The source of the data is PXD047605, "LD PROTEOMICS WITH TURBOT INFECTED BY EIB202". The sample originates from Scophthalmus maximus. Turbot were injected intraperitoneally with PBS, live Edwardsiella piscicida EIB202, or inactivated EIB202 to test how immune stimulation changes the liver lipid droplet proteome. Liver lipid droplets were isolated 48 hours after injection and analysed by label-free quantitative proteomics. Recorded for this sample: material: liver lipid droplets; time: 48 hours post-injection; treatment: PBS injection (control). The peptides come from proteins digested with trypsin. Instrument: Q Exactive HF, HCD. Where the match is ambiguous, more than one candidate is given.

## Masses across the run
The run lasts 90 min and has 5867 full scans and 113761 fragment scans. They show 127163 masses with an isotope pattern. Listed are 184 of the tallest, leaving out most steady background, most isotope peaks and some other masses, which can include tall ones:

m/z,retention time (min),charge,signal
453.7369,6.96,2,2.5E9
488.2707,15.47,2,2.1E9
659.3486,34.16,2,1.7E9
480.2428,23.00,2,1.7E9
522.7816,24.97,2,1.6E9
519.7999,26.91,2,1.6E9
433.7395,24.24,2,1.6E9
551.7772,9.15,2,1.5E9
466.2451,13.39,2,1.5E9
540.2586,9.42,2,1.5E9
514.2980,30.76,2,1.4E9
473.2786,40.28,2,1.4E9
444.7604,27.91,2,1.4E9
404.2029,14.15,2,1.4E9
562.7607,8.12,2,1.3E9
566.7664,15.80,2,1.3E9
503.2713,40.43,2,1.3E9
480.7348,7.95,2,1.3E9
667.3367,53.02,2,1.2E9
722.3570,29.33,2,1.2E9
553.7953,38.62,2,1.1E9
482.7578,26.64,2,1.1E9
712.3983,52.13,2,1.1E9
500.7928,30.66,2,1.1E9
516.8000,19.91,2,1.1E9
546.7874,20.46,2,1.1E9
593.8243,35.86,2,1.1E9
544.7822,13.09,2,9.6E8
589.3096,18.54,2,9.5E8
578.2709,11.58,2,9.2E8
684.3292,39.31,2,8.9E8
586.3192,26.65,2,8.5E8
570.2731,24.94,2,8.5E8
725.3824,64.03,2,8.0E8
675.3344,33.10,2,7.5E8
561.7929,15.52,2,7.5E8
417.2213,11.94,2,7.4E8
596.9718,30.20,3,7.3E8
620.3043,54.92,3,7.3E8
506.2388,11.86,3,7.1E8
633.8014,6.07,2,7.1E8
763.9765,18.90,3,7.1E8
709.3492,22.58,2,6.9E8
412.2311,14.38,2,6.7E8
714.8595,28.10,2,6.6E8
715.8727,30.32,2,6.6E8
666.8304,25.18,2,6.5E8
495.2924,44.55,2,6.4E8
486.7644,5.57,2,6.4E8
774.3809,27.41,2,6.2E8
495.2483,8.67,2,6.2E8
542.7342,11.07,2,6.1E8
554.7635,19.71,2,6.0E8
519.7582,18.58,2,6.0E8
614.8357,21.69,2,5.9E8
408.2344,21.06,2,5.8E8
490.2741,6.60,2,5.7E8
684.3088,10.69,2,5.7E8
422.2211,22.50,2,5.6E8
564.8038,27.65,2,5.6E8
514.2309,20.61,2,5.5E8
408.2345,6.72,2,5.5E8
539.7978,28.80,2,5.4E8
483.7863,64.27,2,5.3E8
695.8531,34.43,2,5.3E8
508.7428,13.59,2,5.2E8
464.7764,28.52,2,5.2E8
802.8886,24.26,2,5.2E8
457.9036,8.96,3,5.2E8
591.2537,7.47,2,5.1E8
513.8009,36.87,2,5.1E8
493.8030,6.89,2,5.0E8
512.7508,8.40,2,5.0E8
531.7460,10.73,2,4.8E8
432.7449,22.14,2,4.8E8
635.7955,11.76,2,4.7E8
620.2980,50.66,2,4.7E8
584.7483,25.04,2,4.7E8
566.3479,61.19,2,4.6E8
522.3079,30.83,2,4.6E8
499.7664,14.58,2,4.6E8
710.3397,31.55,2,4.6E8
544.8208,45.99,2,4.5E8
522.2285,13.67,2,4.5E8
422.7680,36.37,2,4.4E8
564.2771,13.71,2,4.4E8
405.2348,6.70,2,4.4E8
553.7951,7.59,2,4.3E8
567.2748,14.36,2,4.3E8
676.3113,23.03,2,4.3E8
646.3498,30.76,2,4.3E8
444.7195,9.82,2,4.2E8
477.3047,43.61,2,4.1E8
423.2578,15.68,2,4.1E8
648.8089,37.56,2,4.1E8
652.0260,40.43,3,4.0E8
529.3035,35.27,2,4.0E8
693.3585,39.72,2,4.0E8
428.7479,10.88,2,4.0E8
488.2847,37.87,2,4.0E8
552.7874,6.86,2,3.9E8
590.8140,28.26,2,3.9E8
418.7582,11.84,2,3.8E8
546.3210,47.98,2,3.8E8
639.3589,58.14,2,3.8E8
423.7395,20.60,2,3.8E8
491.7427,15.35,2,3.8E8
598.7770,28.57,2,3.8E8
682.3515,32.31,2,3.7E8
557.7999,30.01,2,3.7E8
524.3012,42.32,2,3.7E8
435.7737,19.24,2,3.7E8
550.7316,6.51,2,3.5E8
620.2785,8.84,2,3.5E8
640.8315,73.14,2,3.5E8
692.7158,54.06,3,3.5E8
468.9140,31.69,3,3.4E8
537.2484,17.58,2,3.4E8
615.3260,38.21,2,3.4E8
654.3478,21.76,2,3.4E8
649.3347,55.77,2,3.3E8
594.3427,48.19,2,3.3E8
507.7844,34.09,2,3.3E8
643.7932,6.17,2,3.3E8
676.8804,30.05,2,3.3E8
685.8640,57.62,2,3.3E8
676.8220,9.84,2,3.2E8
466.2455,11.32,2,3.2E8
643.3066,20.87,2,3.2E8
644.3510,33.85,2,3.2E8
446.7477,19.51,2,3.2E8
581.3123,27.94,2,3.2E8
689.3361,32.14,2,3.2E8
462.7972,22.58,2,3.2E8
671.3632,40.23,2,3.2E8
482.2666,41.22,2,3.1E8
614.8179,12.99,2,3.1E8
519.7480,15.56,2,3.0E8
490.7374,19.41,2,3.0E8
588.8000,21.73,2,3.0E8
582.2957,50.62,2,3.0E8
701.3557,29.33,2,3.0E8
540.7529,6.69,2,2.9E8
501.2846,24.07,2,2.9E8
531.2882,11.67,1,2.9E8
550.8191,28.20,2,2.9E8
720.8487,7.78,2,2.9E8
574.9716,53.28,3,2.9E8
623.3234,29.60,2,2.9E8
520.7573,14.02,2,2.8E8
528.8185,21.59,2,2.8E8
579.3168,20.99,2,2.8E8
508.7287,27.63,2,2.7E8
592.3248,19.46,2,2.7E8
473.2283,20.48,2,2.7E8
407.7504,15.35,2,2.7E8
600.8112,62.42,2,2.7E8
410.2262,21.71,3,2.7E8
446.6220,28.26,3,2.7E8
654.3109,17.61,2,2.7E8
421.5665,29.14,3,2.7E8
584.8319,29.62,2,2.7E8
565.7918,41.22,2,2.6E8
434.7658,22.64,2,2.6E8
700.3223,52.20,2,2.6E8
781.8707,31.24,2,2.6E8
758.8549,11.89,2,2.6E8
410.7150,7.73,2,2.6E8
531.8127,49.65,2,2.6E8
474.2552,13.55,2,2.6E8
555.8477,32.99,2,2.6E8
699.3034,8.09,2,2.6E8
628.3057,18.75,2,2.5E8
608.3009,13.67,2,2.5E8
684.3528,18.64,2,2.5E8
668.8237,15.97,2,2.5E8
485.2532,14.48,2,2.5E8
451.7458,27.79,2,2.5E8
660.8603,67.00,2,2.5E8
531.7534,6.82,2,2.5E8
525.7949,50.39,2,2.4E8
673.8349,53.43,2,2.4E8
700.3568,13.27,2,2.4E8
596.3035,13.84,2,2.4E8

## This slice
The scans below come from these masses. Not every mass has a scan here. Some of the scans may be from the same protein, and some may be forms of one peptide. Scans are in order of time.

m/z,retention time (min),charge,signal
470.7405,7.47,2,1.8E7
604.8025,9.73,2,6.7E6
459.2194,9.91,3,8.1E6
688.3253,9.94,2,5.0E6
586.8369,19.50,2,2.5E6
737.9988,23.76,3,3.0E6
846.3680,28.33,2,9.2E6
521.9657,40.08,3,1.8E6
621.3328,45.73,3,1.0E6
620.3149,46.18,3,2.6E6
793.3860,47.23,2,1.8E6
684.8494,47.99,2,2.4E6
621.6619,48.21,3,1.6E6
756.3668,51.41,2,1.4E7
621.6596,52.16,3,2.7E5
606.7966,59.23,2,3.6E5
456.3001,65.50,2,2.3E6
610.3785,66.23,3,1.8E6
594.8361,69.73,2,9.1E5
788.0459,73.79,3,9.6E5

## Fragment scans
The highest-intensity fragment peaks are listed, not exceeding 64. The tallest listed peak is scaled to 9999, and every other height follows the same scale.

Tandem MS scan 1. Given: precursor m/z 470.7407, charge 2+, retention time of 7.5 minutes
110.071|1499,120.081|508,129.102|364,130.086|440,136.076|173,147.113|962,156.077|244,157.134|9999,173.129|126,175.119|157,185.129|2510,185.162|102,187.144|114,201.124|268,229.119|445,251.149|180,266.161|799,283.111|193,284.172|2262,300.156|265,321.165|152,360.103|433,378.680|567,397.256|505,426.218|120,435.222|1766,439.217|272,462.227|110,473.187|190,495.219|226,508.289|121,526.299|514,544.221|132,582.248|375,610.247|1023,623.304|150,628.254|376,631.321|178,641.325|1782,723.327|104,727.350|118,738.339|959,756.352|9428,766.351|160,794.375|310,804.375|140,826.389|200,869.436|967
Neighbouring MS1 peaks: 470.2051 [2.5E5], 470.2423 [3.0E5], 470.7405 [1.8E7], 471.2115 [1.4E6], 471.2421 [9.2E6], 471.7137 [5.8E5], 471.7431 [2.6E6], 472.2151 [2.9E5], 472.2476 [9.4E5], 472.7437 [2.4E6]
Assignments:
- imm. H, 110.071
- y1-H2O, 129.102
- y1-NH3, 130.086
- y1, 147.113
- a2, 157.134
- b2, 185.129
- internal-LD-CO, 201.124
- internal-LD, 229.119
- internal-IH, 251.149
- y2-H2O, 266.161
- y2, 284.172
- b3, 300.156
- y5^2, 321.165
- internal-DDE, 360.103
- y6^2, 378.680
- y3, 397.256
- y7-H2O^2, 426.218
- y7^2, 435.222
- precursor-NH3^2, 462.227
- internal-LDDE, 473.187
- internal-DEIH, 495.219
- y4-H2O, 508.289
- y4, 526.299
- b5, 544.221
- y5, 641.325
- y6-H2O, 738.339
- y6, 756.352
- b7, 794.375
- y7, 869.436
Call: ALDDEIHK, 99%
Source protein: glutamine--fructose-6-phosphate transaminase (isomerizing) (gfpt1, A0A2U9BSG3)

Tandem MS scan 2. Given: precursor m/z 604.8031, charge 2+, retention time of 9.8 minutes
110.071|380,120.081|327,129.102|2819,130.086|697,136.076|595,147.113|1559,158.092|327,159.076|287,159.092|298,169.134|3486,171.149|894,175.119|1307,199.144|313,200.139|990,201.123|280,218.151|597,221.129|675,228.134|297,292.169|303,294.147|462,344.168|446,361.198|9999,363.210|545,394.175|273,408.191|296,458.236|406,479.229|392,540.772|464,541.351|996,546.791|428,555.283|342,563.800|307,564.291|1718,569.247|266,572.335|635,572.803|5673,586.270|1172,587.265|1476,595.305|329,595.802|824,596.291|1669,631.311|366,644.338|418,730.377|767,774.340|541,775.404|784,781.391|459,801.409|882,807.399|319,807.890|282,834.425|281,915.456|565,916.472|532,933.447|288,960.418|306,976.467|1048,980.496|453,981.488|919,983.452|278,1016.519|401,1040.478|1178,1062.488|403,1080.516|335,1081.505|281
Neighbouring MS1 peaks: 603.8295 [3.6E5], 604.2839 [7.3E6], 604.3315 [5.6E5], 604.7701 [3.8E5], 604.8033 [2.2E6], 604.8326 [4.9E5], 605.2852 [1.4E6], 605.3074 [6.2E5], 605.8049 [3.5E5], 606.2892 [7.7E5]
Assignments: no ion series assigned
Call: unassigned

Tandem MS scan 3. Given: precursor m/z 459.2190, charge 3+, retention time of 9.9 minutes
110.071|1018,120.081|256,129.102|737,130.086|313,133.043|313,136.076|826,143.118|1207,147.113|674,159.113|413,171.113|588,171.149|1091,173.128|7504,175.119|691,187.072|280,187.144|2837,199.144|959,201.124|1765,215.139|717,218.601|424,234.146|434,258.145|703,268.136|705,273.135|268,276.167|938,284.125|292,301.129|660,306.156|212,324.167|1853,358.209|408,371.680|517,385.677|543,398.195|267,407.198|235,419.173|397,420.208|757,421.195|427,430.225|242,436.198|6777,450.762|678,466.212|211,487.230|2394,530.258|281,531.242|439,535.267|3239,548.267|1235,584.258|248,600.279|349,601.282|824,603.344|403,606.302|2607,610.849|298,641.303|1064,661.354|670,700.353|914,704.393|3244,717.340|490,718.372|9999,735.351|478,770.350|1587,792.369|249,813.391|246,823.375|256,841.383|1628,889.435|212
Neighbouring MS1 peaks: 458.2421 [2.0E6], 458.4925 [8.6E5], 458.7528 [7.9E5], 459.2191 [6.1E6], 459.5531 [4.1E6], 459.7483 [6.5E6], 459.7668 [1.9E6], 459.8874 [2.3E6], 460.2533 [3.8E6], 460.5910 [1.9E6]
Assignments:
- imm. H, 110.071
- imm. C(cam), 133.043
- imm. Y, 136.076
- internal-AV-CO, 143.118
- a2, 159.113
- internal-AV, 171.113
- y1, 175.119
- internal-GE, 187.072
- y3^2, 218.601
- y4^2, 268.136
- internal-HY-CO, 273.135
- y2, 276.167
- internal-PGE, 284.125
- internal-HY, 301.129
- b3-H2O, 306.156
- b3, 324.167
- b7^2, 385.677
- y3-NH3, 419.173
- b8^2, 421.195
- y3, 436.198
- b4, 487.230
- y4, 535.267
- y5, 606.302
- b6, 641.303
- y6-H2O, 717.340
- y6, 735.351
- b7, 770.350
- y7, 792.369
- a8, 813.391
- b8-H2O, 823.375
- b8, 841.383
Call: SVHYPGEAVC[+57.0215]TR, 99%
Source protein: glutamine--fructose-6-phosphate transaminase (isomerizing) (gfpt1, A0A2U9BSG3)

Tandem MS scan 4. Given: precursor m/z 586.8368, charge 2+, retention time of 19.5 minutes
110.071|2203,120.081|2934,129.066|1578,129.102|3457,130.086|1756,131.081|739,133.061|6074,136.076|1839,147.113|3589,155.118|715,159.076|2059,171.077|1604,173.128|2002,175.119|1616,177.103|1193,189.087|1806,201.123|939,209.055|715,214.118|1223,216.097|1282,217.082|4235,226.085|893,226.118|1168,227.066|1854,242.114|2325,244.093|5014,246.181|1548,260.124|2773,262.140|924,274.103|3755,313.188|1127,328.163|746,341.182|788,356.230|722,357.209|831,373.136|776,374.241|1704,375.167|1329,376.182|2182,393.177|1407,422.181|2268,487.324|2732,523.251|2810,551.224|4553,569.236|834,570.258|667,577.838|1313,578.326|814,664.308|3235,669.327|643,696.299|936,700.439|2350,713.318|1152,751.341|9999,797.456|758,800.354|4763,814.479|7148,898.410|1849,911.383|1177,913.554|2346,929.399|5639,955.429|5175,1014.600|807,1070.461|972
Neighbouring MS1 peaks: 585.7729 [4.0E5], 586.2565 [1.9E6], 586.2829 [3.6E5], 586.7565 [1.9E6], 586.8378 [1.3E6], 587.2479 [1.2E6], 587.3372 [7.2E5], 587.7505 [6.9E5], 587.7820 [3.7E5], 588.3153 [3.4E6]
Assignments:
- y1-H2O, 129.102
- y1-NH3, 130.086
- a2, 131.081
- y1, 147.113
- b2, 159.076
- b3-H2O, 242.114
- y2, 246.181
- b3, 260.124
- internal-VNN, 328.163
- b4-H2O, 341.182
- y3-H2O, 356.230
- y3-NH3, 357.209
- y3, 374.241
- y4, 487.324
- b6-NH3, 570.258
- precursor-NH3^2, 578.326
- b7-NH3, 669.327
- y6, 700.439
- y7-NH3, 797.456
- y7, 814.479
- y8, 913.554
- y9, 1014.600
Call: TGTVNNVIQVK, 99%
Source protein: Protein kinase, AMP-activated, beta 1 non-catalytic subunit, b (prkab1b, A0A8D3BR50)
Another precursor seems to contribute: TDGFSIESC[+57.0215]R (2+, m/z 586.26): y1 175.119, b2 217.082, b3 274.103, y3 422.181, y4 551.224, y5 664.308, y6 751.341, y7 898.410, y8 955.429, y9 1070.461

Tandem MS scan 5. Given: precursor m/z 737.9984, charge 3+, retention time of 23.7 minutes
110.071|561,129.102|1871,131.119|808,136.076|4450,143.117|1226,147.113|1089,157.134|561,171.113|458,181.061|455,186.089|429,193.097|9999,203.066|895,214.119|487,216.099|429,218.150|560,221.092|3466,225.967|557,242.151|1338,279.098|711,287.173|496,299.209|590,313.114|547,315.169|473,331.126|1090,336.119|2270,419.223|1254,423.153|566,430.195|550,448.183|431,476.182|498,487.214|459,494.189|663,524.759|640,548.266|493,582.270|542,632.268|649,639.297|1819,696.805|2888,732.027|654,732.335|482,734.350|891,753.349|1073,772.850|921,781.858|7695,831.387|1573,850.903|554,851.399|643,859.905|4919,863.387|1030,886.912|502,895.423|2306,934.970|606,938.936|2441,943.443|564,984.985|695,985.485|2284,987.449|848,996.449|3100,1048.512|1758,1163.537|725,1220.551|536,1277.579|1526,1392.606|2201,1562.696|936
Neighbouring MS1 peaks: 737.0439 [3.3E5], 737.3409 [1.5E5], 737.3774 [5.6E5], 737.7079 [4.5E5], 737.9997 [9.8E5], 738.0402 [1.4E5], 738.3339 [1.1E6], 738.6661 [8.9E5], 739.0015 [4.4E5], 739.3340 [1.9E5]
Assignments:
- y1-H2O, 129.102
- imm. Y, 136.076
- internal-GI-CO, 143.117
- y1, 147.113
- internal-GI, 171.113
- internal-NA, 186.089
- a2, 193.097
- internal-DS, 203.066
- internal-GVG, 214.119
- internal-SAG, 216.099
- y2, 218.150
- b2, 221.092
- internal-YD, 279.098
- internal-ESN-H2O, 313.114
- y3-NH3, 315.169
- internal-ESN, 331.126
- b3, 336.119
- y4, 419.223
- b4, 423.153
- internal-N[+0.9840]GKE, 430.195
- b5-H2O, 476.182
- b5, 494.189
- y9^2, 524.759
- y5, 548.266
- y10^2, 582.270
- b7-H2O, 632.268
- y12^2, 639.297
- y13^2, 696.805
- precursor-NH3^3, 732.335
- y6, 734.350
- y14^2, 753.349
- y15-H2O^2, 772.850
- y15^2, 781.858
- y16^2, 831.387
- y17-H2O^2, 850.903
- y17-NH3^2, 851.399
- y17^2, 859.905
- y7, 863.387
- y18-NH3^2, 886.912
- y18^2, 895.423
- y19^2, 938.936
- y20-H2O^2, 987.449
- y20^2, 996.449
- y9, 1048.512
- y10, 1163.537
- y11, 1220.551
- y12, 1277.579
- y13, 1392.606
- y15, 1562.696
Call: GYDSAGVGIDGGN[+0.9840]GKEWESNAK, 99%
Source protein: glutamine--fructose-6-phosphate transaminase (isomerizing) (gfpt1, A0A2U9BSG3)

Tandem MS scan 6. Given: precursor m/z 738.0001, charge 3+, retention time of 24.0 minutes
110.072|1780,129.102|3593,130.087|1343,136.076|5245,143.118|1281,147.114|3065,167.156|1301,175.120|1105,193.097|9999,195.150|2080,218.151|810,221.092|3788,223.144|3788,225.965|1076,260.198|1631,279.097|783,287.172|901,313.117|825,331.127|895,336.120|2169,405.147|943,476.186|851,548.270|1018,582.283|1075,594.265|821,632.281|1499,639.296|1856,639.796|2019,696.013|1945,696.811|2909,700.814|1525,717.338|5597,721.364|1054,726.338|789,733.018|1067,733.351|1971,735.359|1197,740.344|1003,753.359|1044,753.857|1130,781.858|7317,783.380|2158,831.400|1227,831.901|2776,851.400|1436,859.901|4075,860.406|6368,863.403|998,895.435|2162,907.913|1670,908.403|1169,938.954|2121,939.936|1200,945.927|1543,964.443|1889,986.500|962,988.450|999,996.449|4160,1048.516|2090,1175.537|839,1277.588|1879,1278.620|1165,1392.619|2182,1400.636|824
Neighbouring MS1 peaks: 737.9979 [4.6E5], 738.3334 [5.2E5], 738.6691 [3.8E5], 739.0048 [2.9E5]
The same precursor as scan 5 and at about the same time. Shared peaks include scan 5's y13^2, y14^2, y15^2, y16^2, y17^2, y18^2, y19^2 and y20^2.
Assignments:
- y1-H2O, 129.102
- y1-NH3, 130.087
- imm. Y, 136.076
- y1, 147.114
- a2, 193.097
- y2, 218.151
- b2, 221.092
- internal-YD, 279.097
- internal-ESN-H2O, 313.117
- internal-ESN, 331.127
- b3, 336.120
- b4-H2O, 405.147
- b5-H2O, 476.186
- y5, 548.270
- y10^2, 582.283
- b7-H2O, 632.281
- y12^2, 639.296
- y12^2 iso1, 639.796
- y13^2, 696.811
- y6-NH3, 717.338
- y14^2, 753.359
- y14^2 iso1, 753.857
- y15^2, 781.858
- y16^2, 831.400
- y17-NH3^2, 851.400
- y17^2, 859.901
- y17^2 iso1, 860.406
- y7, 863.403
- y18^2, 895.435
- y19^2, 938.954
- y20^2, 996.449
- y9, 1048.516
- y12, 1277.588
- y13, 1392.619
Call: GYDSAGVGIDGGN[+0.9840]GKEWESNAK, 95%
Source protein: glutamine--fructose-6-phosphate transaminase (isomerizing) (gfpt1, A0A2U9BSG3)

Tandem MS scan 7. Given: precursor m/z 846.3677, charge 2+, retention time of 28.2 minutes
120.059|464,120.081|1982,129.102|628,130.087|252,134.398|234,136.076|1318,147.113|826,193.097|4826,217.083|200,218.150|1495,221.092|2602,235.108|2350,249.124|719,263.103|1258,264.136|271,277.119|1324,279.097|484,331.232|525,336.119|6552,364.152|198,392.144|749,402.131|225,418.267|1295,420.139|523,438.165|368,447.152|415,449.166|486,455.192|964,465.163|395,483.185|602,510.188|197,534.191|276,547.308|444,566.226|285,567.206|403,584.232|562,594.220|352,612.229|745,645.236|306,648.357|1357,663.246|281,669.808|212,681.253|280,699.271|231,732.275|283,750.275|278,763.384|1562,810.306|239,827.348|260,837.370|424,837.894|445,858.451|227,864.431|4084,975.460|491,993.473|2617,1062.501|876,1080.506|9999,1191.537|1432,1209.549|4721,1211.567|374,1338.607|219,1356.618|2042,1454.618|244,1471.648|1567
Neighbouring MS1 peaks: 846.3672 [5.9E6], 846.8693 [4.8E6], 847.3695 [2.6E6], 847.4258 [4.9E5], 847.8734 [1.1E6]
Assignments:
- imm. F, 120.081
- y1-H2O, 129.102
- y1-NH3, 130.087
- imm. Y, 136.076
- y1, 147.113
- a2, 193.097
- internal-ES, 217.083
- y2, 218.150
- b2, 221.092
- internal-DF-CO, 235.108
- internal-FE-CO, 249.124
- internal-DF, 263.103
- internal-FE, 277.119
- internal-YD, 279.097
- y3, 331.232
- b3, 336.119
- internal-FES, 364.152
- internal-DFE, 392.144
- y4, 418.267
- a4, 455.192
- b4, 483.185
- y5, 547.308
- a5, 584.232
- b5-H2O, 594.220
- b5, 612.229
- y6, 648.357
- y12-H2O^2, 669.808
- b6-H2O, 681.253
- y7, 763.384
- precursor-H2O^2, 837.370
- y8, 864.431
- y9-H2O, 975.460
- y9, 993.473
- y10-H2O, 1062.501
- y10, 1080.506
- y11-H2O, 1191.537
- y11, 1209.549
- y12-H2O, 1338.607
- y12, 1356.618
- y13-NH3, 1454.618
- y13, 1471.648
Call: GYDFESETDTESIAK, 99%
Source protein: glutamine--fructose-6-phosphate transaminase (isomerizing) (gfpt1, A0A2U9BSG3)

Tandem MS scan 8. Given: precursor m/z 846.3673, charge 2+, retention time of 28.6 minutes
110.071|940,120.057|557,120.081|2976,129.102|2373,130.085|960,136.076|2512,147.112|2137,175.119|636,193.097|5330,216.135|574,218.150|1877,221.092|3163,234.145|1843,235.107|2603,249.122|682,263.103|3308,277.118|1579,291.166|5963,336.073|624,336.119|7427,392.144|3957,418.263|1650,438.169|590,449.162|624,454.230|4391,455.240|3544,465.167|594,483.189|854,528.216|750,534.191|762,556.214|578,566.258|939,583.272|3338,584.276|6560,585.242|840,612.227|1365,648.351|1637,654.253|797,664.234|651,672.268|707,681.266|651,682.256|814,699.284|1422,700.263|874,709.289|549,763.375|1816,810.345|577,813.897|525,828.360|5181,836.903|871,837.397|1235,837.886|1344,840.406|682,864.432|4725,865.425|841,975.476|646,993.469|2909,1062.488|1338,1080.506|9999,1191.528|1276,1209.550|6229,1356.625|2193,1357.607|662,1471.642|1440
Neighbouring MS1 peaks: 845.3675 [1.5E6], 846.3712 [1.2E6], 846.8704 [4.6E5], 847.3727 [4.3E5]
The same precursor as scan 7 and at about the same time. Shared peaks include scan 7's y6, y7, y8, y9, y10, y11, y12 and y13.
Assignments:
- imm. F, 120.081
- y1-H2O, 129.102
- y1-NH3, 130.085
- imm. Y, 136.076
- y1, 147.112
- a2, 193.097
- y2, 218.150
- b2, 221.092
- internal-DF-CO, 235.107
- internal-FE-CO, 249.122
- internal-DF, 263.103
- internal-FE, 277.118
- b3, 336.119
- internal-DFE, 392.144
- y4, 418.263
- b4, 483.189
- b5, 612.227
- y6, 648.351
- y7, 763.375
- y8, 864.432
- y9-H2O, 975.476
- y9, 993.469
- y10-H2O, 1062.488
- y10, 1080.506
- y11-H2O, 1191.528
- y11, 1209.550
- y12, 1356.625
- y13, 1471.642
Call: GYDFESETDTESIAK, 99%
Source protein: glutamine--fructose-6-phosphate transaminase (isomerizing) (gfpt1, A0A2U9BSG3)

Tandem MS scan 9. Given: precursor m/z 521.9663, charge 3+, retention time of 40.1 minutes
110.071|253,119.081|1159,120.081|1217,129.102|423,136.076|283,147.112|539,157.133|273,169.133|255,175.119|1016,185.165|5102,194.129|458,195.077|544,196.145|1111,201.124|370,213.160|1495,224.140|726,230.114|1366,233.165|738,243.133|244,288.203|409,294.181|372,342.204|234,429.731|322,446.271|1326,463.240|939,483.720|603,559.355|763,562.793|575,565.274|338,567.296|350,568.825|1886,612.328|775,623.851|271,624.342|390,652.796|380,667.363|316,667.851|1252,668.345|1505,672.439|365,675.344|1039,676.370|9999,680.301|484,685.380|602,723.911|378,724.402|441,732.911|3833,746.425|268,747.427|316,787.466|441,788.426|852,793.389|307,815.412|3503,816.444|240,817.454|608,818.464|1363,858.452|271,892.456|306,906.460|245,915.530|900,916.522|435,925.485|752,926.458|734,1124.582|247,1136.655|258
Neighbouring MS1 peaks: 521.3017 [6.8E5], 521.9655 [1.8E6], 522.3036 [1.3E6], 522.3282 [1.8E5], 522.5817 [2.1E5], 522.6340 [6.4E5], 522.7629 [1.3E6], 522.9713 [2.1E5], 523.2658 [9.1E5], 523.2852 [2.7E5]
Assignments: no ion series assigned
Call: none found

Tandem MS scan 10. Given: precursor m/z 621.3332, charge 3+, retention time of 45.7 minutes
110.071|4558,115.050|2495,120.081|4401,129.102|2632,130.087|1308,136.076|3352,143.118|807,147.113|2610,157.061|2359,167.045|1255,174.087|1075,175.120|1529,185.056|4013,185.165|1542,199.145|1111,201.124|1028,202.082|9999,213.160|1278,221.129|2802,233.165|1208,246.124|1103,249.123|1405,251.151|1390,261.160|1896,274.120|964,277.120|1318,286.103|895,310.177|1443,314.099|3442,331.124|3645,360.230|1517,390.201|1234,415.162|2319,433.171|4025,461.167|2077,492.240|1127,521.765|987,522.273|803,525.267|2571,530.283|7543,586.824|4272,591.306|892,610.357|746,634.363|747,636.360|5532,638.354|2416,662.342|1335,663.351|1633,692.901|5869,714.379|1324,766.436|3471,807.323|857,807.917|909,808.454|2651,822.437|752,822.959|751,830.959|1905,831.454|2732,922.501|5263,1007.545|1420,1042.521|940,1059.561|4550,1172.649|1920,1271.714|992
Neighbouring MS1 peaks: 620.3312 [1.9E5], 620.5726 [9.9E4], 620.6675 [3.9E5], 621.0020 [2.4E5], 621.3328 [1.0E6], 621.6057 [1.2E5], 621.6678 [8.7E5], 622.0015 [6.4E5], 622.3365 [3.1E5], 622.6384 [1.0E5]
Assignments:
- imm. H, 110.071
- imm. F, 120.081
- y1-H2O, 129.102
- y1-NH3, 130.087
- imm. Y, 136.076
- y1, 147.113
- a2, 174.087
- b2-NH3, 185.056
- internal-IV-CO, 185.165
- b2, 202.082
- internal-IV, 213.160
- internal-FI-CO, 233.165
- internal-EF-CO, 249.123
- internal-IH, 251.151
- internal-FI, 261.160
- internal-EF, 277.120
- y2, 310.177
- b3-NH3, 314.099
- b3, 331.124
- internal-FIV, 360.230
- internal-EFI, 390.201
- b4-NH3, 461.167
- y9-NH3^2, 521.765
- y4, 525.267
- y9^2, 530.283
- y10^2, 586.824
- y11^2, 636.360
- y5, 638.354
- y12^2, 692.901
- y13^2, 766.436
- y7, 808.454
- y14-NH3^2, 822.437
- y14^2, 830.959
- y14^2 iso1, 831.454
- y8, 922.501
- y9-NH3, 1042.521
- y9, 1059.561
- y10, 1172.649
- y11, 1271.714
Call: SNEFIVIHNGIITNYK, 99%
Source protein: glutamine--fructose-6-phosphate transaminase (isomerizing) (gfpt1, A0A2U9BSG3)

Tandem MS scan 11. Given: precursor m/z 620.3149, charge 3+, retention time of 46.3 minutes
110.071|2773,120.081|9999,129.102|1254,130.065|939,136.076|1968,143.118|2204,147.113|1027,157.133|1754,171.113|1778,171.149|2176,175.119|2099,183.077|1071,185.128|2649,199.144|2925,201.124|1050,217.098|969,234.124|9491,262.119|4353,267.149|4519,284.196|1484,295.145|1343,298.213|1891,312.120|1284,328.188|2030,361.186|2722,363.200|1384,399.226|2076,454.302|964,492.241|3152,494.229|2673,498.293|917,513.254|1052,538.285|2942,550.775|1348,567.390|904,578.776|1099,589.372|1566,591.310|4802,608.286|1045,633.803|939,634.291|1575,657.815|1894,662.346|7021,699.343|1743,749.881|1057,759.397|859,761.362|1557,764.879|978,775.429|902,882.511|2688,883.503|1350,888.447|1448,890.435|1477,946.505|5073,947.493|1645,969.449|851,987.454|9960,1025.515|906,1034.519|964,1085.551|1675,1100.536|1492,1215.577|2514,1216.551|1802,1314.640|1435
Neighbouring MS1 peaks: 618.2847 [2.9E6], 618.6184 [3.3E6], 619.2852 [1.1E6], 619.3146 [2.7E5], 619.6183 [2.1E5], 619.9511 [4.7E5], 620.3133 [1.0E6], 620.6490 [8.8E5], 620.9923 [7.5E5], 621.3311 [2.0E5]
Assignments:
- imm. H, 110.071
- imm. F, 120.081
- y1-H2O, 129.102
- imm. Y, 136.076
- internal-VA-CO, 143.118
- y1, 147.113
- internal-AI-CO, 157.133
- internal-VA, 171.113
- internal-AI, 185.128
- a2, 234.124
- b2, 262.119
- internal-VAI, 284.196
- internal-IVD, 328.188
- b3, 361.186
- internal-AIVD, 399.226
- y8^2, 494.229
- y9^2, 550.775
- y10^2, 608.286
- y11^2, 657.815
- y13^2, 749.881
- b7, 759.397
- y6, 761.362
- y8-H2O, 969.449
- y8, 987.454
- y9, 1100.536
- y10, 1215.577
- y11, 1314.640
Call: NFVAIVDLPEGEHQYK, 99%
Source protein: Protein kinase, AMP-activated, beta 1 non-catalytic subunit, b (prkab1b, A0A8D3BR50)

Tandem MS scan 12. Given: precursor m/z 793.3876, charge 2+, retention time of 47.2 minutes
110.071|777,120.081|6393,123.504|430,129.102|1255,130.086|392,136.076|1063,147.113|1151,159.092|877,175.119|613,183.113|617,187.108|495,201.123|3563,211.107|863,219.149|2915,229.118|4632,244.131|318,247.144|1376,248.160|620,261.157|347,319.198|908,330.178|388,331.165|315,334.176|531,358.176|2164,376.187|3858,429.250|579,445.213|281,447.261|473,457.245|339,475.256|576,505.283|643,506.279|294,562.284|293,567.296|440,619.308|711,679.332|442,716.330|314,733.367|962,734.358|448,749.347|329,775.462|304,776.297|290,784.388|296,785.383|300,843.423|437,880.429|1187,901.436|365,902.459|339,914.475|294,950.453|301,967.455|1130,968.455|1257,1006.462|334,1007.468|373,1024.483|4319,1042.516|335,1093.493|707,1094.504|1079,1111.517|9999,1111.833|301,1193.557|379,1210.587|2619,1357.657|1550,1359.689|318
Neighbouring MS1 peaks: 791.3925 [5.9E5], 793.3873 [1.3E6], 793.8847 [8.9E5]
Assignments:
- imm. F, 120.081
- y1-H2O, 129.102
- y1-NH3, 130.086
- y1, 147.113
- imm. W, 159.092
- internal-VS, 187.108
- a2, 201.123
- b2-H2O, 211.107
- internal-VF-CO, 219.149
- b2, 229.118
- internal-VSG, 244.131
- internal-VF, 247.144
- y2, 248.160
- y3, 319.198
- internal-FVS, 334.176
- b3-H2O, 358.176
- b3, 376.187
- a4, 447.261
- b4-H2O, 457.245
- b4, 475.256
- y4, 505.283
- b5, 562.284
- b6, 619.308
- y12^2, 679.332
- y6-NH3, 716.330
- y6, 733.367
- precursor-H2O^2, 784.388
- y7, 880.429
- b9, 967.455
- b9 iso1, 968.455
- y9-H2O, 1006.462
- y9-NH3, 1007.468
- y9, 1024.483
- y10-H2O, 1093.493
- y10-NH3, 1094.504
- y10, 1111.517
- y11-NH3, 1193.557
- y11, 1210.587
- y12, 1357.657
Call: EVFVSGSFNNWATK, 99%
Source protein: Protein kinase, AMP-activated, beta 1 non-catalytic subunit, b (prkab1b, A0A8D3BR50)

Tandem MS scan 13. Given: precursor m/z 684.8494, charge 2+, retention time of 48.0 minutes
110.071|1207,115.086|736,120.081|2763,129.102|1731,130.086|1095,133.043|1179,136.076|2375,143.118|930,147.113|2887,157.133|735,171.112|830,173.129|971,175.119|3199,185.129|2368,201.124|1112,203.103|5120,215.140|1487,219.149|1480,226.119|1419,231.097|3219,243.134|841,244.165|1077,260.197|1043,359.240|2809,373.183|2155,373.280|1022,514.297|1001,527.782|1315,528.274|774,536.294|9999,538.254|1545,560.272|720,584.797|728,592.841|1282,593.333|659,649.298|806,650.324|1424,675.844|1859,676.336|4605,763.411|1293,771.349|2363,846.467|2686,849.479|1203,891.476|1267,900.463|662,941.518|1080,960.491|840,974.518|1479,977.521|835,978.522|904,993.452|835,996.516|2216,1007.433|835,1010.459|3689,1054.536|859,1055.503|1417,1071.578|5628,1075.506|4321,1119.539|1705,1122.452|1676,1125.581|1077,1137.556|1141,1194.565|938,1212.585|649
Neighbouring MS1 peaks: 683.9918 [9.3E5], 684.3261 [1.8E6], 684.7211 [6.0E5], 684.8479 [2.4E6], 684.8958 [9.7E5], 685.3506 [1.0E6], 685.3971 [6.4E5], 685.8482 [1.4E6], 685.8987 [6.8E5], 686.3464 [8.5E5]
Assignments:
- imm. F, 120.081
- y1, 175.119
- y3, 359.240
- b3, 373.183
- b5, 649.298
- precursor-H2O^2, 675.844
- precursor-NH3^2, 676.336
- y8, 996.516
- b8, 1010.459
- y10, 1212.585
Call: RTDFEVFDALR, 99%
Source protein: Protein kinase, AMP-activated, beta 1 non-catalytic subunit, b (prkab1b, A0A8D3BR50)

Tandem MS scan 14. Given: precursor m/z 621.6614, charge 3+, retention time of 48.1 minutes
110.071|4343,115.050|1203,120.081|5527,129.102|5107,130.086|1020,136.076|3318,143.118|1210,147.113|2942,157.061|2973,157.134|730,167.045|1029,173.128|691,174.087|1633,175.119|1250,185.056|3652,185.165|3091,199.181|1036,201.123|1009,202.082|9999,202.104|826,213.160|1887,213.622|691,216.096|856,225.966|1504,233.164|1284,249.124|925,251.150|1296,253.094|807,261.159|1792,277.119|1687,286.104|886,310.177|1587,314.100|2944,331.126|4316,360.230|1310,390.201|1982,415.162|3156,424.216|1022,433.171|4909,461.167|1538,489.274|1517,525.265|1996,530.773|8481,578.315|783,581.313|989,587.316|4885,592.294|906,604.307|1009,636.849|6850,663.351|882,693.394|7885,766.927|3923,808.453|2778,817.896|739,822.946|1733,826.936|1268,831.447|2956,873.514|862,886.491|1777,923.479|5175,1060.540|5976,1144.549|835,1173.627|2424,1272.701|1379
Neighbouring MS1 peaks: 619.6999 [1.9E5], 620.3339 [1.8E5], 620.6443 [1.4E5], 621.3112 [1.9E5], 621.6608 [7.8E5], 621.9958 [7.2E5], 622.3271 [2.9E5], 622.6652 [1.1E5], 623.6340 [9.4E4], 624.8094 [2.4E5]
Against scan 10, the neutral mass is about 0.98 Da heavier. Shared peaks include scan 10's b2, b3, y1, y2, y4 and y7. Moved by the same mass, divided by the ion's charge: scan 10's y8 to 923.479, y9 to 1060.540, y9^2 to 530.773, y10 to 1173.627, y10^2 to 587.316.
Assignments:
- imm. H, 110.071
- imm. F, 120.081
- y1-H2O, 129.102
- y1-NH3, 130.086
- imm. Y, 136.076
- y1, 147.113
- a2, 174.087
- b2-NH3, 185.056
- internal-IV-CO, 185.165
- b2, 202.082
- internal-IV, 213.160
- internal-TN, 216.096
- internal-FI-CO, 233.164
- internal-EF-CO, 249.124
- internal-IH, 251.150
- internal-HN[+0.9840], 253.094
- internal-FI, 261.159
- internal-EF, 277.119
- y2, 310.177
- b3-NH3, 314.100
- b3, 331.126
- internal-FIV, 360.230
- internal-EFI, 390.201
- y3, 424.216
- b4-NH3, 461.167
- internal-EFIV, 489.274
- y4, 525.265
- y9^2, 530.773
- y10-H2O^2, 578.315
- y10^2, 587.316
- b11-H2O^2, 604.307
- y11^2, 636.849
- y12^2, 693.394
- y13^2, 766.927
- y7, 808.453
- y14-NH3^2, 822.946
- y14^2, 831.447
- y8, 923.479
- y9, 1060.540
- y10, 1173.627
- y11, 1272.701
Call: SNEFIVIHN[+0.9840]GIITNYK, 99%
Source protein: glutamine--fructose-6-phosphate transaminase (isomerizing) (gfpt1, A0A2U9BSG3)

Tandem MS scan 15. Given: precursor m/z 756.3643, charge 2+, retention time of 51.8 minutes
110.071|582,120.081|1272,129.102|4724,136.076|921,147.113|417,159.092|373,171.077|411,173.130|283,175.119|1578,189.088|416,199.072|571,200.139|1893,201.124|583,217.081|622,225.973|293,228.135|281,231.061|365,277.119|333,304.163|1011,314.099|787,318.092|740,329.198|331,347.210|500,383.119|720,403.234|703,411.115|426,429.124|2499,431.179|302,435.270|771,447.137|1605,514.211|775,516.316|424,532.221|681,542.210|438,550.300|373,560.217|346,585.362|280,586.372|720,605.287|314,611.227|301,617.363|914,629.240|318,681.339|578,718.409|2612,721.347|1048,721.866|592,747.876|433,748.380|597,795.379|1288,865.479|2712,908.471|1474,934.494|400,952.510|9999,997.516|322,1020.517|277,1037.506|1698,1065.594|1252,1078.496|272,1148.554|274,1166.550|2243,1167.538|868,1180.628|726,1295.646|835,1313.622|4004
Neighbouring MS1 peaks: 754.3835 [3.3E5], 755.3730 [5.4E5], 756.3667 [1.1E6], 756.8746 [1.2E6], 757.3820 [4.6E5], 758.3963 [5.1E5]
Assignments:
- imm. F, 120.081
- internal-IS-CO, 173.130
- y1, 175.119
- a2, 189.088
- b2-H2O, 199.072
- internal-IS, 201.124
- b2, 217.081
- internal-DD, 231.061
- y2, 304.163
- b3-H2O, 314.099
- internal-SDD, 318.092
- y3, 403.234
- b4-H2O, 429.124
- internal-SDDI, 431.179
- b4, 447.137
- y4, 516.316
- b5-H2O, 542.210
- b5, 560.217
- y5, 617.363
- b6-H2O, 629.240
- y6, 718.409
- y7, 865.479
- y8-H2O, 934.494
- y8, 952.510
- y9, 1065.594
- y10, 1180.628
- y11, 1295.646
Call: ESDDISFTTLVER, 99%
Source protein: glutamine--fructose-6-phosphate transaminase (isomerizing) (gfpt1, A0A2U9BSG3)

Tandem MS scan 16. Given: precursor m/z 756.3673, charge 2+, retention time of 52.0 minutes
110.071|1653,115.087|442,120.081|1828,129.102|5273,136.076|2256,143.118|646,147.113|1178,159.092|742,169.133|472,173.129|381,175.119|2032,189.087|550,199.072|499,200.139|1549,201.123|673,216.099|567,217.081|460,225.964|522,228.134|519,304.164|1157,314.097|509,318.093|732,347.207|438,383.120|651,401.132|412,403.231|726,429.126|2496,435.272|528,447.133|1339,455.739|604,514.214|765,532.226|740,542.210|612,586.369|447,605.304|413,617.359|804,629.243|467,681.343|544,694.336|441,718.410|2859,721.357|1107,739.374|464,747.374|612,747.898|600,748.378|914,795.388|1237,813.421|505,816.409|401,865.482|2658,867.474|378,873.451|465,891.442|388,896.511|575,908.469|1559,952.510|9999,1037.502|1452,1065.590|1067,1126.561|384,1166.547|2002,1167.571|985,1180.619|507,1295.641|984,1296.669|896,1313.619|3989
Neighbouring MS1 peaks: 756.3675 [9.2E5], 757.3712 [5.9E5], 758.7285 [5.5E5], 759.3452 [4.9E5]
The same precursor as scan 15 and at about the same time. Shared peaks include scan 15's y3, y5, y6, y7, y8, y9, y10 and y11.
Assignments:
- imm. F, 120.081
- internal-IS-CO, 173.129
- y1, 175.119
- a2, 189.087
- b2-H2O, 199.072
- internal-IS, 201.123
- b2, 217.081
- y2, 304.164
- b3-H2O, 314.097
- internal-SDD, 318.093
- y3, 403.231
- b4-H2O, 429.126
- b4, 447.133
- b5-H2O, 542.210
- y5, 617.359
- b6-H2O, 629.243
- y6, 718.410
- precursor-H2O^2, 747.374
- y7, 865.482
- y8, 952.510
- y9, 1065.590
- y10, 1180.619
- y11, 1295.641
Call: ESDDISFTTLVER, 99%
Source protein: glutamine--fructose-6-phosphate transaminase (isomerizing) (gfpt1, A0A2U9BSG3)

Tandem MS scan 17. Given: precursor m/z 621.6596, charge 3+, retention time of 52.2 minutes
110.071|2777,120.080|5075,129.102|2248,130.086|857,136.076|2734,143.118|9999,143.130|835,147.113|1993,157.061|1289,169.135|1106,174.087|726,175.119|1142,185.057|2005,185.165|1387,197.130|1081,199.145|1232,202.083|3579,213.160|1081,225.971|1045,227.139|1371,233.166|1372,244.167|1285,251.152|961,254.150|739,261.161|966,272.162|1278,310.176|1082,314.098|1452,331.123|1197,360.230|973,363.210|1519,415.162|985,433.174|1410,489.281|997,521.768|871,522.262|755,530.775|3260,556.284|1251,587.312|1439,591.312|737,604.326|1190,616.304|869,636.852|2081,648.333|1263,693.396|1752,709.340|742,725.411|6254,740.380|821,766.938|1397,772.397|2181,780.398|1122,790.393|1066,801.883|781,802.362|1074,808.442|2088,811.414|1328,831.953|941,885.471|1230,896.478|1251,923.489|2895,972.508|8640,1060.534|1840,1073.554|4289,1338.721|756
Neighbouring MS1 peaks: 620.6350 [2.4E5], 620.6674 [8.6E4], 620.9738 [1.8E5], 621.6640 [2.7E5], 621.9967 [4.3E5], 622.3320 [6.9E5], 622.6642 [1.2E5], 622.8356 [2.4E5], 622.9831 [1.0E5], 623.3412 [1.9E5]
Assignments:
- imm. H, 110.071
- imm. F, 120.080
- y1-H2O, 129.102
- y1-NH3, 130.086
- imm. Y, 136.076
- y1, 147.113
- a2, 174.087
- b2-NH3, 185.057
- b2, 202.083
- y2, 310.176
- b3-NH3, 314.098
- b3, 331.123
- internal-FIV, 360.230
- y9-H2O^2, 521.768
- y9-NH3^2, 522.262
- y9^2, 530.775
- y10^2, 587.312
- y11^2, 636.852
- y12^2, 693.396
- y13^2, 766.938
- y7, 808.442
- y8, 923.489
- y9, 1060.534
- b12, 1338.721
Call: SNEFIVIHN[+0.9840]GIITNYK, 45%; alternatively SNEFIVIHNGIITN[+0.9840]YK, 40%
Source protein: glutamine--fructose-6-phosphate transaminase (isomerizing) (gfpt1, A0A2U9BSG3)

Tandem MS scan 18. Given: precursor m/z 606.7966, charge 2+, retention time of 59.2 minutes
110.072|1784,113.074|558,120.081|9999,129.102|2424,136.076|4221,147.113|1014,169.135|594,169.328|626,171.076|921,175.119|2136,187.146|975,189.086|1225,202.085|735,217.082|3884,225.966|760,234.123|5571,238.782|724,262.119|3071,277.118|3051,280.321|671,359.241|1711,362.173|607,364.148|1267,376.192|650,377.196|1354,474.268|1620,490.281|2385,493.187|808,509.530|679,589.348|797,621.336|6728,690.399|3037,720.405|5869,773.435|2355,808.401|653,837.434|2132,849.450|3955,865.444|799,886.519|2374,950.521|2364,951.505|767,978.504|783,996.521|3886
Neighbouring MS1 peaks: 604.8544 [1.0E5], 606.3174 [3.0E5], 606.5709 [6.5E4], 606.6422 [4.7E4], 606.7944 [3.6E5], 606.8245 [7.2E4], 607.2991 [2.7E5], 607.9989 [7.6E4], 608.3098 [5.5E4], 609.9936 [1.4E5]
Relative to scan 13, this peptide measures about 156.11 Da lighter. Shared peaks include that scan's y1, y3 and y8. Shifted by that mass: scan 13's b3 to 217.082 (b2 here).
Assignments:
- imm. F, 120.081
- y1, 175.119
- a2, 189.086
- b2, 217.082
- internal-FE, 277.118
- y3, 359.241
- internal-VFD, 362.173
- b3, 364.148
- y4, 474.268
- y5, 621.336
- y6, 720.405
- y7, 849.450
- y8-H2O, 978.504
- y8, 996.521
Call: TDFEVFDALR, 99%
Source protein: Protein kinase, AMP-activated, beta 1 non-catalytic subunit, b (prkab1b, A0A8D3BR50)

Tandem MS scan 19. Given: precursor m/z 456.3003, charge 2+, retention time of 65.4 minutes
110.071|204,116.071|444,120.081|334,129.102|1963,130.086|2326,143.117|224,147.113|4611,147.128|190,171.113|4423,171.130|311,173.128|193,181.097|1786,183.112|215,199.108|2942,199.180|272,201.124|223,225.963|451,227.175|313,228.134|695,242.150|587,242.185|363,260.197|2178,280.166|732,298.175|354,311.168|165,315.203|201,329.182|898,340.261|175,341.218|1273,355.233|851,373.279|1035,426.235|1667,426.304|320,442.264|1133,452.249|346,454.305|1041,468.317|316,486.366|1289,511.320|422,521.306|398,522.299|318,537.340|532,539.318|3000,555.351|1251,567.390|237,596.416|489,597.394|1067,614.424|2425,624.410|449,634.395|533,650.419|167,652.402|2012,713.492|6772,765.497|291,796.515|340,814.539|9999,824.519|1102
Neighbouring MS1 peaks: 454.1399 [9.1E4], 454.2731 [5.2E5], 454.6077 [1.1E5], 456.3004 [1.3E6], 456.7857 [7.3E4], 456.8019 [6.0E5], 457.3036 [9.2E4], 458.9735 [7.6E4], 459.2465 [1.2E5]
Assignments:
- y1-H2O, 129.102
- y1-NH3, 130.086
- y1, 147.113
- a2, 173.128
- b2-H2O, 183.112
- b2, 201.124
- y2-H2O, 242.185
- y2, 260.197
- b3-H2O, 311.168
- b3, 329.182
- internal-IIL, 340.261
- y3, 373.279
- b4, 426.235
- y4, 486.366
- b5-H2O, 521.306
- b5, 539.318
- a6, 624.410
- b6-H2O, 634.395
- b6, 652.402
Call: SIQPIILK, 85%
Source protein: Reverse transcriptase domain-containing protein (A0A8D3EDT5)

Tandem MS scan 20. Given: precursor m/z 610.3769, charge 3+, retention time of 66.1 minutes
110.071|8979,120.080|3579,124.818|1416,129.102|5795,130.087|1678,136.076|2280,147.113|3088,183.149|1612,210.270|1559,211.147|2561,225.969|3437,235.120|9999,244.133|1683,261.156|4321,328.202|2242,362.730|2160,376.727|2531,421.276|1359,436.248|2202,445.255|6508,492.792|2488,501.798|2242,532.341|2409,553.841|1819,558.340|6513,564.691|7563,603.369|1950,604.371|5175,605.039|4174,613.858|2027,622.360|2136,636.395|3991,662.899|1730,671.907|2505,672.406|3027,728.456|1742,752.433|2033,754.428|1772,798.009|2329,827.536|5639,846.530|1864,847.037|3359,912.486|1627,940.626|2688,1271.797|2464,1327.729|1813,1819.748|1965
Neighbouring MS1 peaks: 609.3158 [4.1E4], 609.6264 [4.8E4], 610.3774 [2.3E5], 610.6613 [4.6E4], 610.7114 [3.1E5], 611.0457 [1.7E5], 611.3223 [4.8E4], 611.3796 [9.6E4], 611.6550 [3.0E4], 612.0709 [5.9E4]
Assignments:
- imm. H, 110.071
- y1-H2O, 129.102
- y1-NH3, 130.087
- y1, 147.113
- b2, 235.120
- y2-NH3, 244.133
- y2, 261.156
- b6^2, 328.202
- b7^2, 376.727
- b8-H2O^2, 436.248
- b4, 445.255
- b9-H2O^2, 492.792
- b9^2, 501.798
- y14^3, 532.341
- b5, 558.340
- y15^3, 564.691
- precursor-H2O^3, 604.371
- b11-NH3^2, 613.858
- b11^2, 622.360
- y11^2, 636.395
- b12-H2O^2, 662.899
- b12^2, 671.907
- b12^2 iso1, 672.406
- b13^2, 728.456
- b7, 752.433
- y14^2, 798.009
- y7, 827.536
- y15^2, 846.530
- y15^2 iso1, 847.037
- y8, 940.626
- y11, 1271.797
Call: HPPILPPHLLQVLLNK, 99%
Source protein: Protein kinase, AMP-activated, beta 1 non-catalytic subunit, b (prkab1b, A0A8D3BR50)

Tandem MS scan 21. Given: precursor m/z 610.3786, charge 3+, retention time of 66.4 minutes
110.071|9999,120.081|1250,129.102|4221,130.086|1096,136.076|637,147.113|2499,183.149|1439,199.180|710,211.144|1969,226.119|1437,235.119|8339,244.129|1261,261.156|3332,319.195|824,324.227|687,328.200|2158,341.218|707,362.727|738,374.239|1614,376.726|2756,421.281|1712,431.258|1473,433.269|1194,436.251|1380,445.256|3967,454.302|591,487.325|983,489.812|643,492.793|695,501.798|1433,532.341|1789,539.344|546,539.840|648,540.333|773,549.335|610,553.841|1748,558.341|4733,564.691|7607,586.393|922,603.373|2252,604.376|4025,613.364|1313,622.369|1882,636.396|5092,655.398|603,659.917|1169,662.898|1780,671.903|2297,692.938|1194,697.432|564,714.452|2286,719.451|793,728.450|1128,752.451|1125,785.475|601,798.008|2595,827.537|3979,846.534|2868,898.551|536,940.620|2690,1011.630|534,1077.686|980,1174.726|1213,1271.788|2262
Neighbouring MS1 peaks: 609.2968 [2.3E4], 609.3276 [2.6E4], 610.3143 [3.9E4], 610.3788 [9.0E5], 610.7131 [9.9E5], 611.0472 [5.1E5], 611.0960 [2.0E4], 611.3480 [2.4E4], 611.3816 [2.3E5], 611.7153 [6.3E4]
The same precursor as scan 20 and at about the same time. Shared peaks include scan 20's y7, y8, y11, y11^2, y14^2, y14^3, y15^2 and y15^3.
Assignments:
- imm. H, 110.071
- y1-H2O, 129.102
- y1-NH3, 130.086
- y1, 147.113
- internal-PI-CO, 183.149
- internal-PI, 211.144
- b2, 235.119
- y2-NH3, 244.129
- y2, 261.156
- b6-H2O^2, 319.195
- internal-PIL, 324.227
- b6^2, 328.200
- internal-LQV, 341.218
- y3, 374.239
- b7^2, 376.726
- internal-PPIL, 421.281
- b8-H2O^2, 436.251
- b4, 445.256
- internal-LLQV, 454.302
- y4, 487.325
- b9-H2O^2, 492.793
- b9^2, 501.798
- y14^3, 532.341
- y9^2, 539.344
- b5-H2O, 540.333
- b10-H2O^2, 549.335
- b5, 558.341
- y15^3, 564.691
- y5, 586.393
- precursor-H2O^3, 604.376
- b11-H2O^2, 613.364
- b11^2, 622.369
- y11^2, 636.396
- b6, 655.398
- b12-H2O^2, 662.898
- b12^2, 671.903
- y12^2, 692.938
- y6-NH3, 697.432
- y6, 714.452
- b13^2, 728.450
- b7, 752.451
- y14^2, 798.008
- y7, 827.537
- y15^2, 846.534
- y8, 940.620
- y9, 1077.686
- y10, 1174.726
- y11, 1271.788
Call: HPPILPPHLLQVLLNK, 99%
Source protein: Protein kinase, AMP-activated, beta 1 non-catalytic subunit, b (prkab1b, A0A8D3BR50)

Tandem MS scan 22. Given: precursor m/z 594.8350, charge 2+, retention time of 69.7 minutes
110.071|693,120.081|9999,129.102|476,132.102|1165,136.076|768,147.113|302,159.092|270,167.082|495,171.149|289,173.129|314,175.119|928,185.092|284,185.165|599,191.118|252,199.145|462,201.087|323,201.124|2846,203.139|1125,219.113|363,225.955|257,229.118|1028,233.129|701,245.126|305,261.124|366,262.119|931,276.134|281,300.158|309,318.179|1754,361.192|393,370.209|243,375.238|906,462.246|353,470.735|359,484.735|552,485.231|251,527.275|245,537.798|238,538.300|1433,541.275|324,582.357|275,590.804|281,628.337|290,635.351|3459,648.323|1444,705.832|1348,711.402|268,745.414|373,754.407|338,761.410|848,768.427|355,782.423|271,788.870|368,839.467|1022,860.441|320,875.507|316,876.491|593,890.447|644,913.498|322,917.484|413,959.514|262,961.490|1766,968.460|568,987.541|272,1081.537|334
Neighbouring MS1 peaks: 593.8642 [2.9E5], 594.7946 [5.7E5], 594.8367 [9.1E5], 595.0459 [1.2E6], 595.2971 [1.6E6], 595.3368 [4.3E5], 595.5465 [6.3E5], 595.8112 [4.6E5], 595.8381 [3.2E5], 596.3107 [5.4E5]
Assignments:
- imm. F, 120.081
- y1, 132.102
- a2, 185.165
- y2, 203.139
- internal-GAF, 276.134
- internal-IQQ, 370.209
- b5, 582.357
- b6, 711.402
- b7, 768.427
- b8, 839.467
Call: VIQQLEGAFAL, 80%
Source protein: glutamine--fructose-6-phosphate transaminase (isomerizing) (gfpt1, A0A2U9BSG3), if the peptide is right

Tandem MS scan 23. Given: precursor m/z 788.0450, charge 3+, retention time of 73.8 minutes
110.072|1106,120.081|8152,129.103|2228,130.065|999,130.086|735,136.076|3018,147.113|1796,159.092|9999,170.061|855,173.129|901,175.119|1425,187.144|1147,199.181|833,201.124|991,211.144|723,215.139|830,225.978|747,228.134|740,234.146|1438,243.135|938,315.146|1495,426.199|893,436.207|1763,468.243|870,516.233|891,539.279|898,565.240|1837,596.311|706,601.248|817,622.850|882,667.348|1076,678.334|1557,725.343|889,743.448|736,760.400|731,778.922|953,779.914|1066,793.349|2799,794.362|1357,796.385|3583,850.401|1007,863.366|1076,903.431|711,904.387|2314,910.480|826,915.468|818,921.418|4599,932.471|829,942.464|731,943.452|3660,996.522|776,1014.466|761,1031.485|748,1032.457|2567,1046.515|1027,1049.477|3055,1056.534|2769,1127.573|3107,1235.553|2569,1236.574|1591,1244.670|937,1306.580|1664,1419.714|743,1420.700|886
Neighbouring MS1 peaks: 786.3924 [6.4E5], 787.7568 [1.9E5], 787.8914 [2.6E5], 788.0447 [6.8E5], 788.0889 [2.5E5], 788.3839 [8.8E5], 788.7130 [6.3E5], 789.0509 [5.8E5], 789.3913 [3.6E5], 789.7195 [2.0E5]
Assignments:
- imm. F, 120.081
- y1-H2O, 129.103
- y1-NH3, 130.086
- y1, 147.113
- imm. W, 159.092
- internal-EI-CO, 215.139
- y2, 234.146
- internal-EI, 243.135
- internal-WQ, 315.146
- b4, 426.199
- y4, 436.207
- internal-PQEI, 468.243
- y9-H2O^2, 516.233
- b5, 539.279
- y5, 565.240
- b6, 667.348
- y6, 678.334
- internal-PQEIQE, 725.343
- y7, 793.349
- b7, 796.385
- y15-H2O^2, 903.431
- y8-NH3, 904.387
- y8, 921.418
- b8, 943.452
- y9-NH3, 1032.457
- y9, 1049.477
- b9, 1056.534
- b10, 1127.573
- y10, 1235.553
- y11, 1306.580
Call: APQEIQEFLAWQQDLESDSK, 99%
Source protein: Protein kinase, AMP-activated, beta 1 non-catalytic subunit, b (prkab1b, A0A8D3BR50)

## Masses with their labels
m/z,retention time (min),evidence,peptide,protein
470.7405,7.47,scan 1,ALDDEIHK,gfpt1
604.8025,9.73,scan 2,no label,-
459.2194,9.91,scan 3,SVHYPGEAVC[+57.0215]TR,gfpt1
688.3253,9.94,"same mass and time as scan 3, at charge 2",SVHYPGEAVC[+57.0215]TR,gfpt1
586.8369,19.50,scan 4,TGTVNNVIQVK,prkab1b
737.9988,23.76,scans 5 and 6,GYDSAGVGIDGGN[+0.9840]GKEWESNAK,gfpt1
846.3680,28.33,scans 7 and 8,GYDFESETDTESIAK,gfpt1
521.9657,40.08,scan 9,no label,-
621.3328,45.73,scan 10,SNEFIVIHNGIITNYK,gfpt1
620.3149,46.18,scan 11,NFVAIVDLPEGEHQYK,prkab1b
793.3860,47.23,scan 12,EVFVSGSFNNWATK,prkab1b
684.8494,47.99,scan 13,RTDFEVFDALR,prkab1b
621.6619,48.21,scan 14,SNEFIVIHN[+0.9840]GIITNYK,gfpt1
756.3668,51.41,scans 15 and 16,ESDDISFTTLVER,gfpt1
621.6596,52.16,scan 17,SNEFIVIHN[+0.9840]GIITNYK (site uncertain),gfpt1
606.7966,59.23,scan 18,TDFEVFDALR,prkab1b
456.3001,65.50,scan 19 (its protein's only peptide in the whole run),SIQPIILK,Reverse transcriptase domain-containing protein (A0A8D3EDT5) (rests on one peptide)
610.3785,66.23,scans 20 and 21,HPPILPPHLLQVLLNK,prkab1b
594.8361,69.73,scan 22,VIQQLEGAFAL (uncertain),"gfpt1, if the peptide is right"
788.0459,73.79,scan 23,APQEIQEFLAWQQDLESDSK,prkab1b

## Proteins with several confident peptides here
- Scans 1, 3, 5, 6, 7, 8, 10, 14, 15, 16 and 17: 6 peptides of glutamine--fructose-6-phosphate transaminase (isomerizing) (gfpt1, A0A2U9BSG3). These scans cover residues 34-55, 68-75, 115-130, 140-154, 164-176 and 191-202 of its 682 residues. Scan 22 may belong here too.
- Scans 4, 11, 12, 13, 18, 20, 21 and 23: 7 peptides of Protein kinase, AMP-activated, beta 1 non-catalytic subunit, b (prkab1b, A0A8D3BR50). These scans cover residues 188-207, 225-238, 247-262, 282-303 and 338-353 of its 406 residues.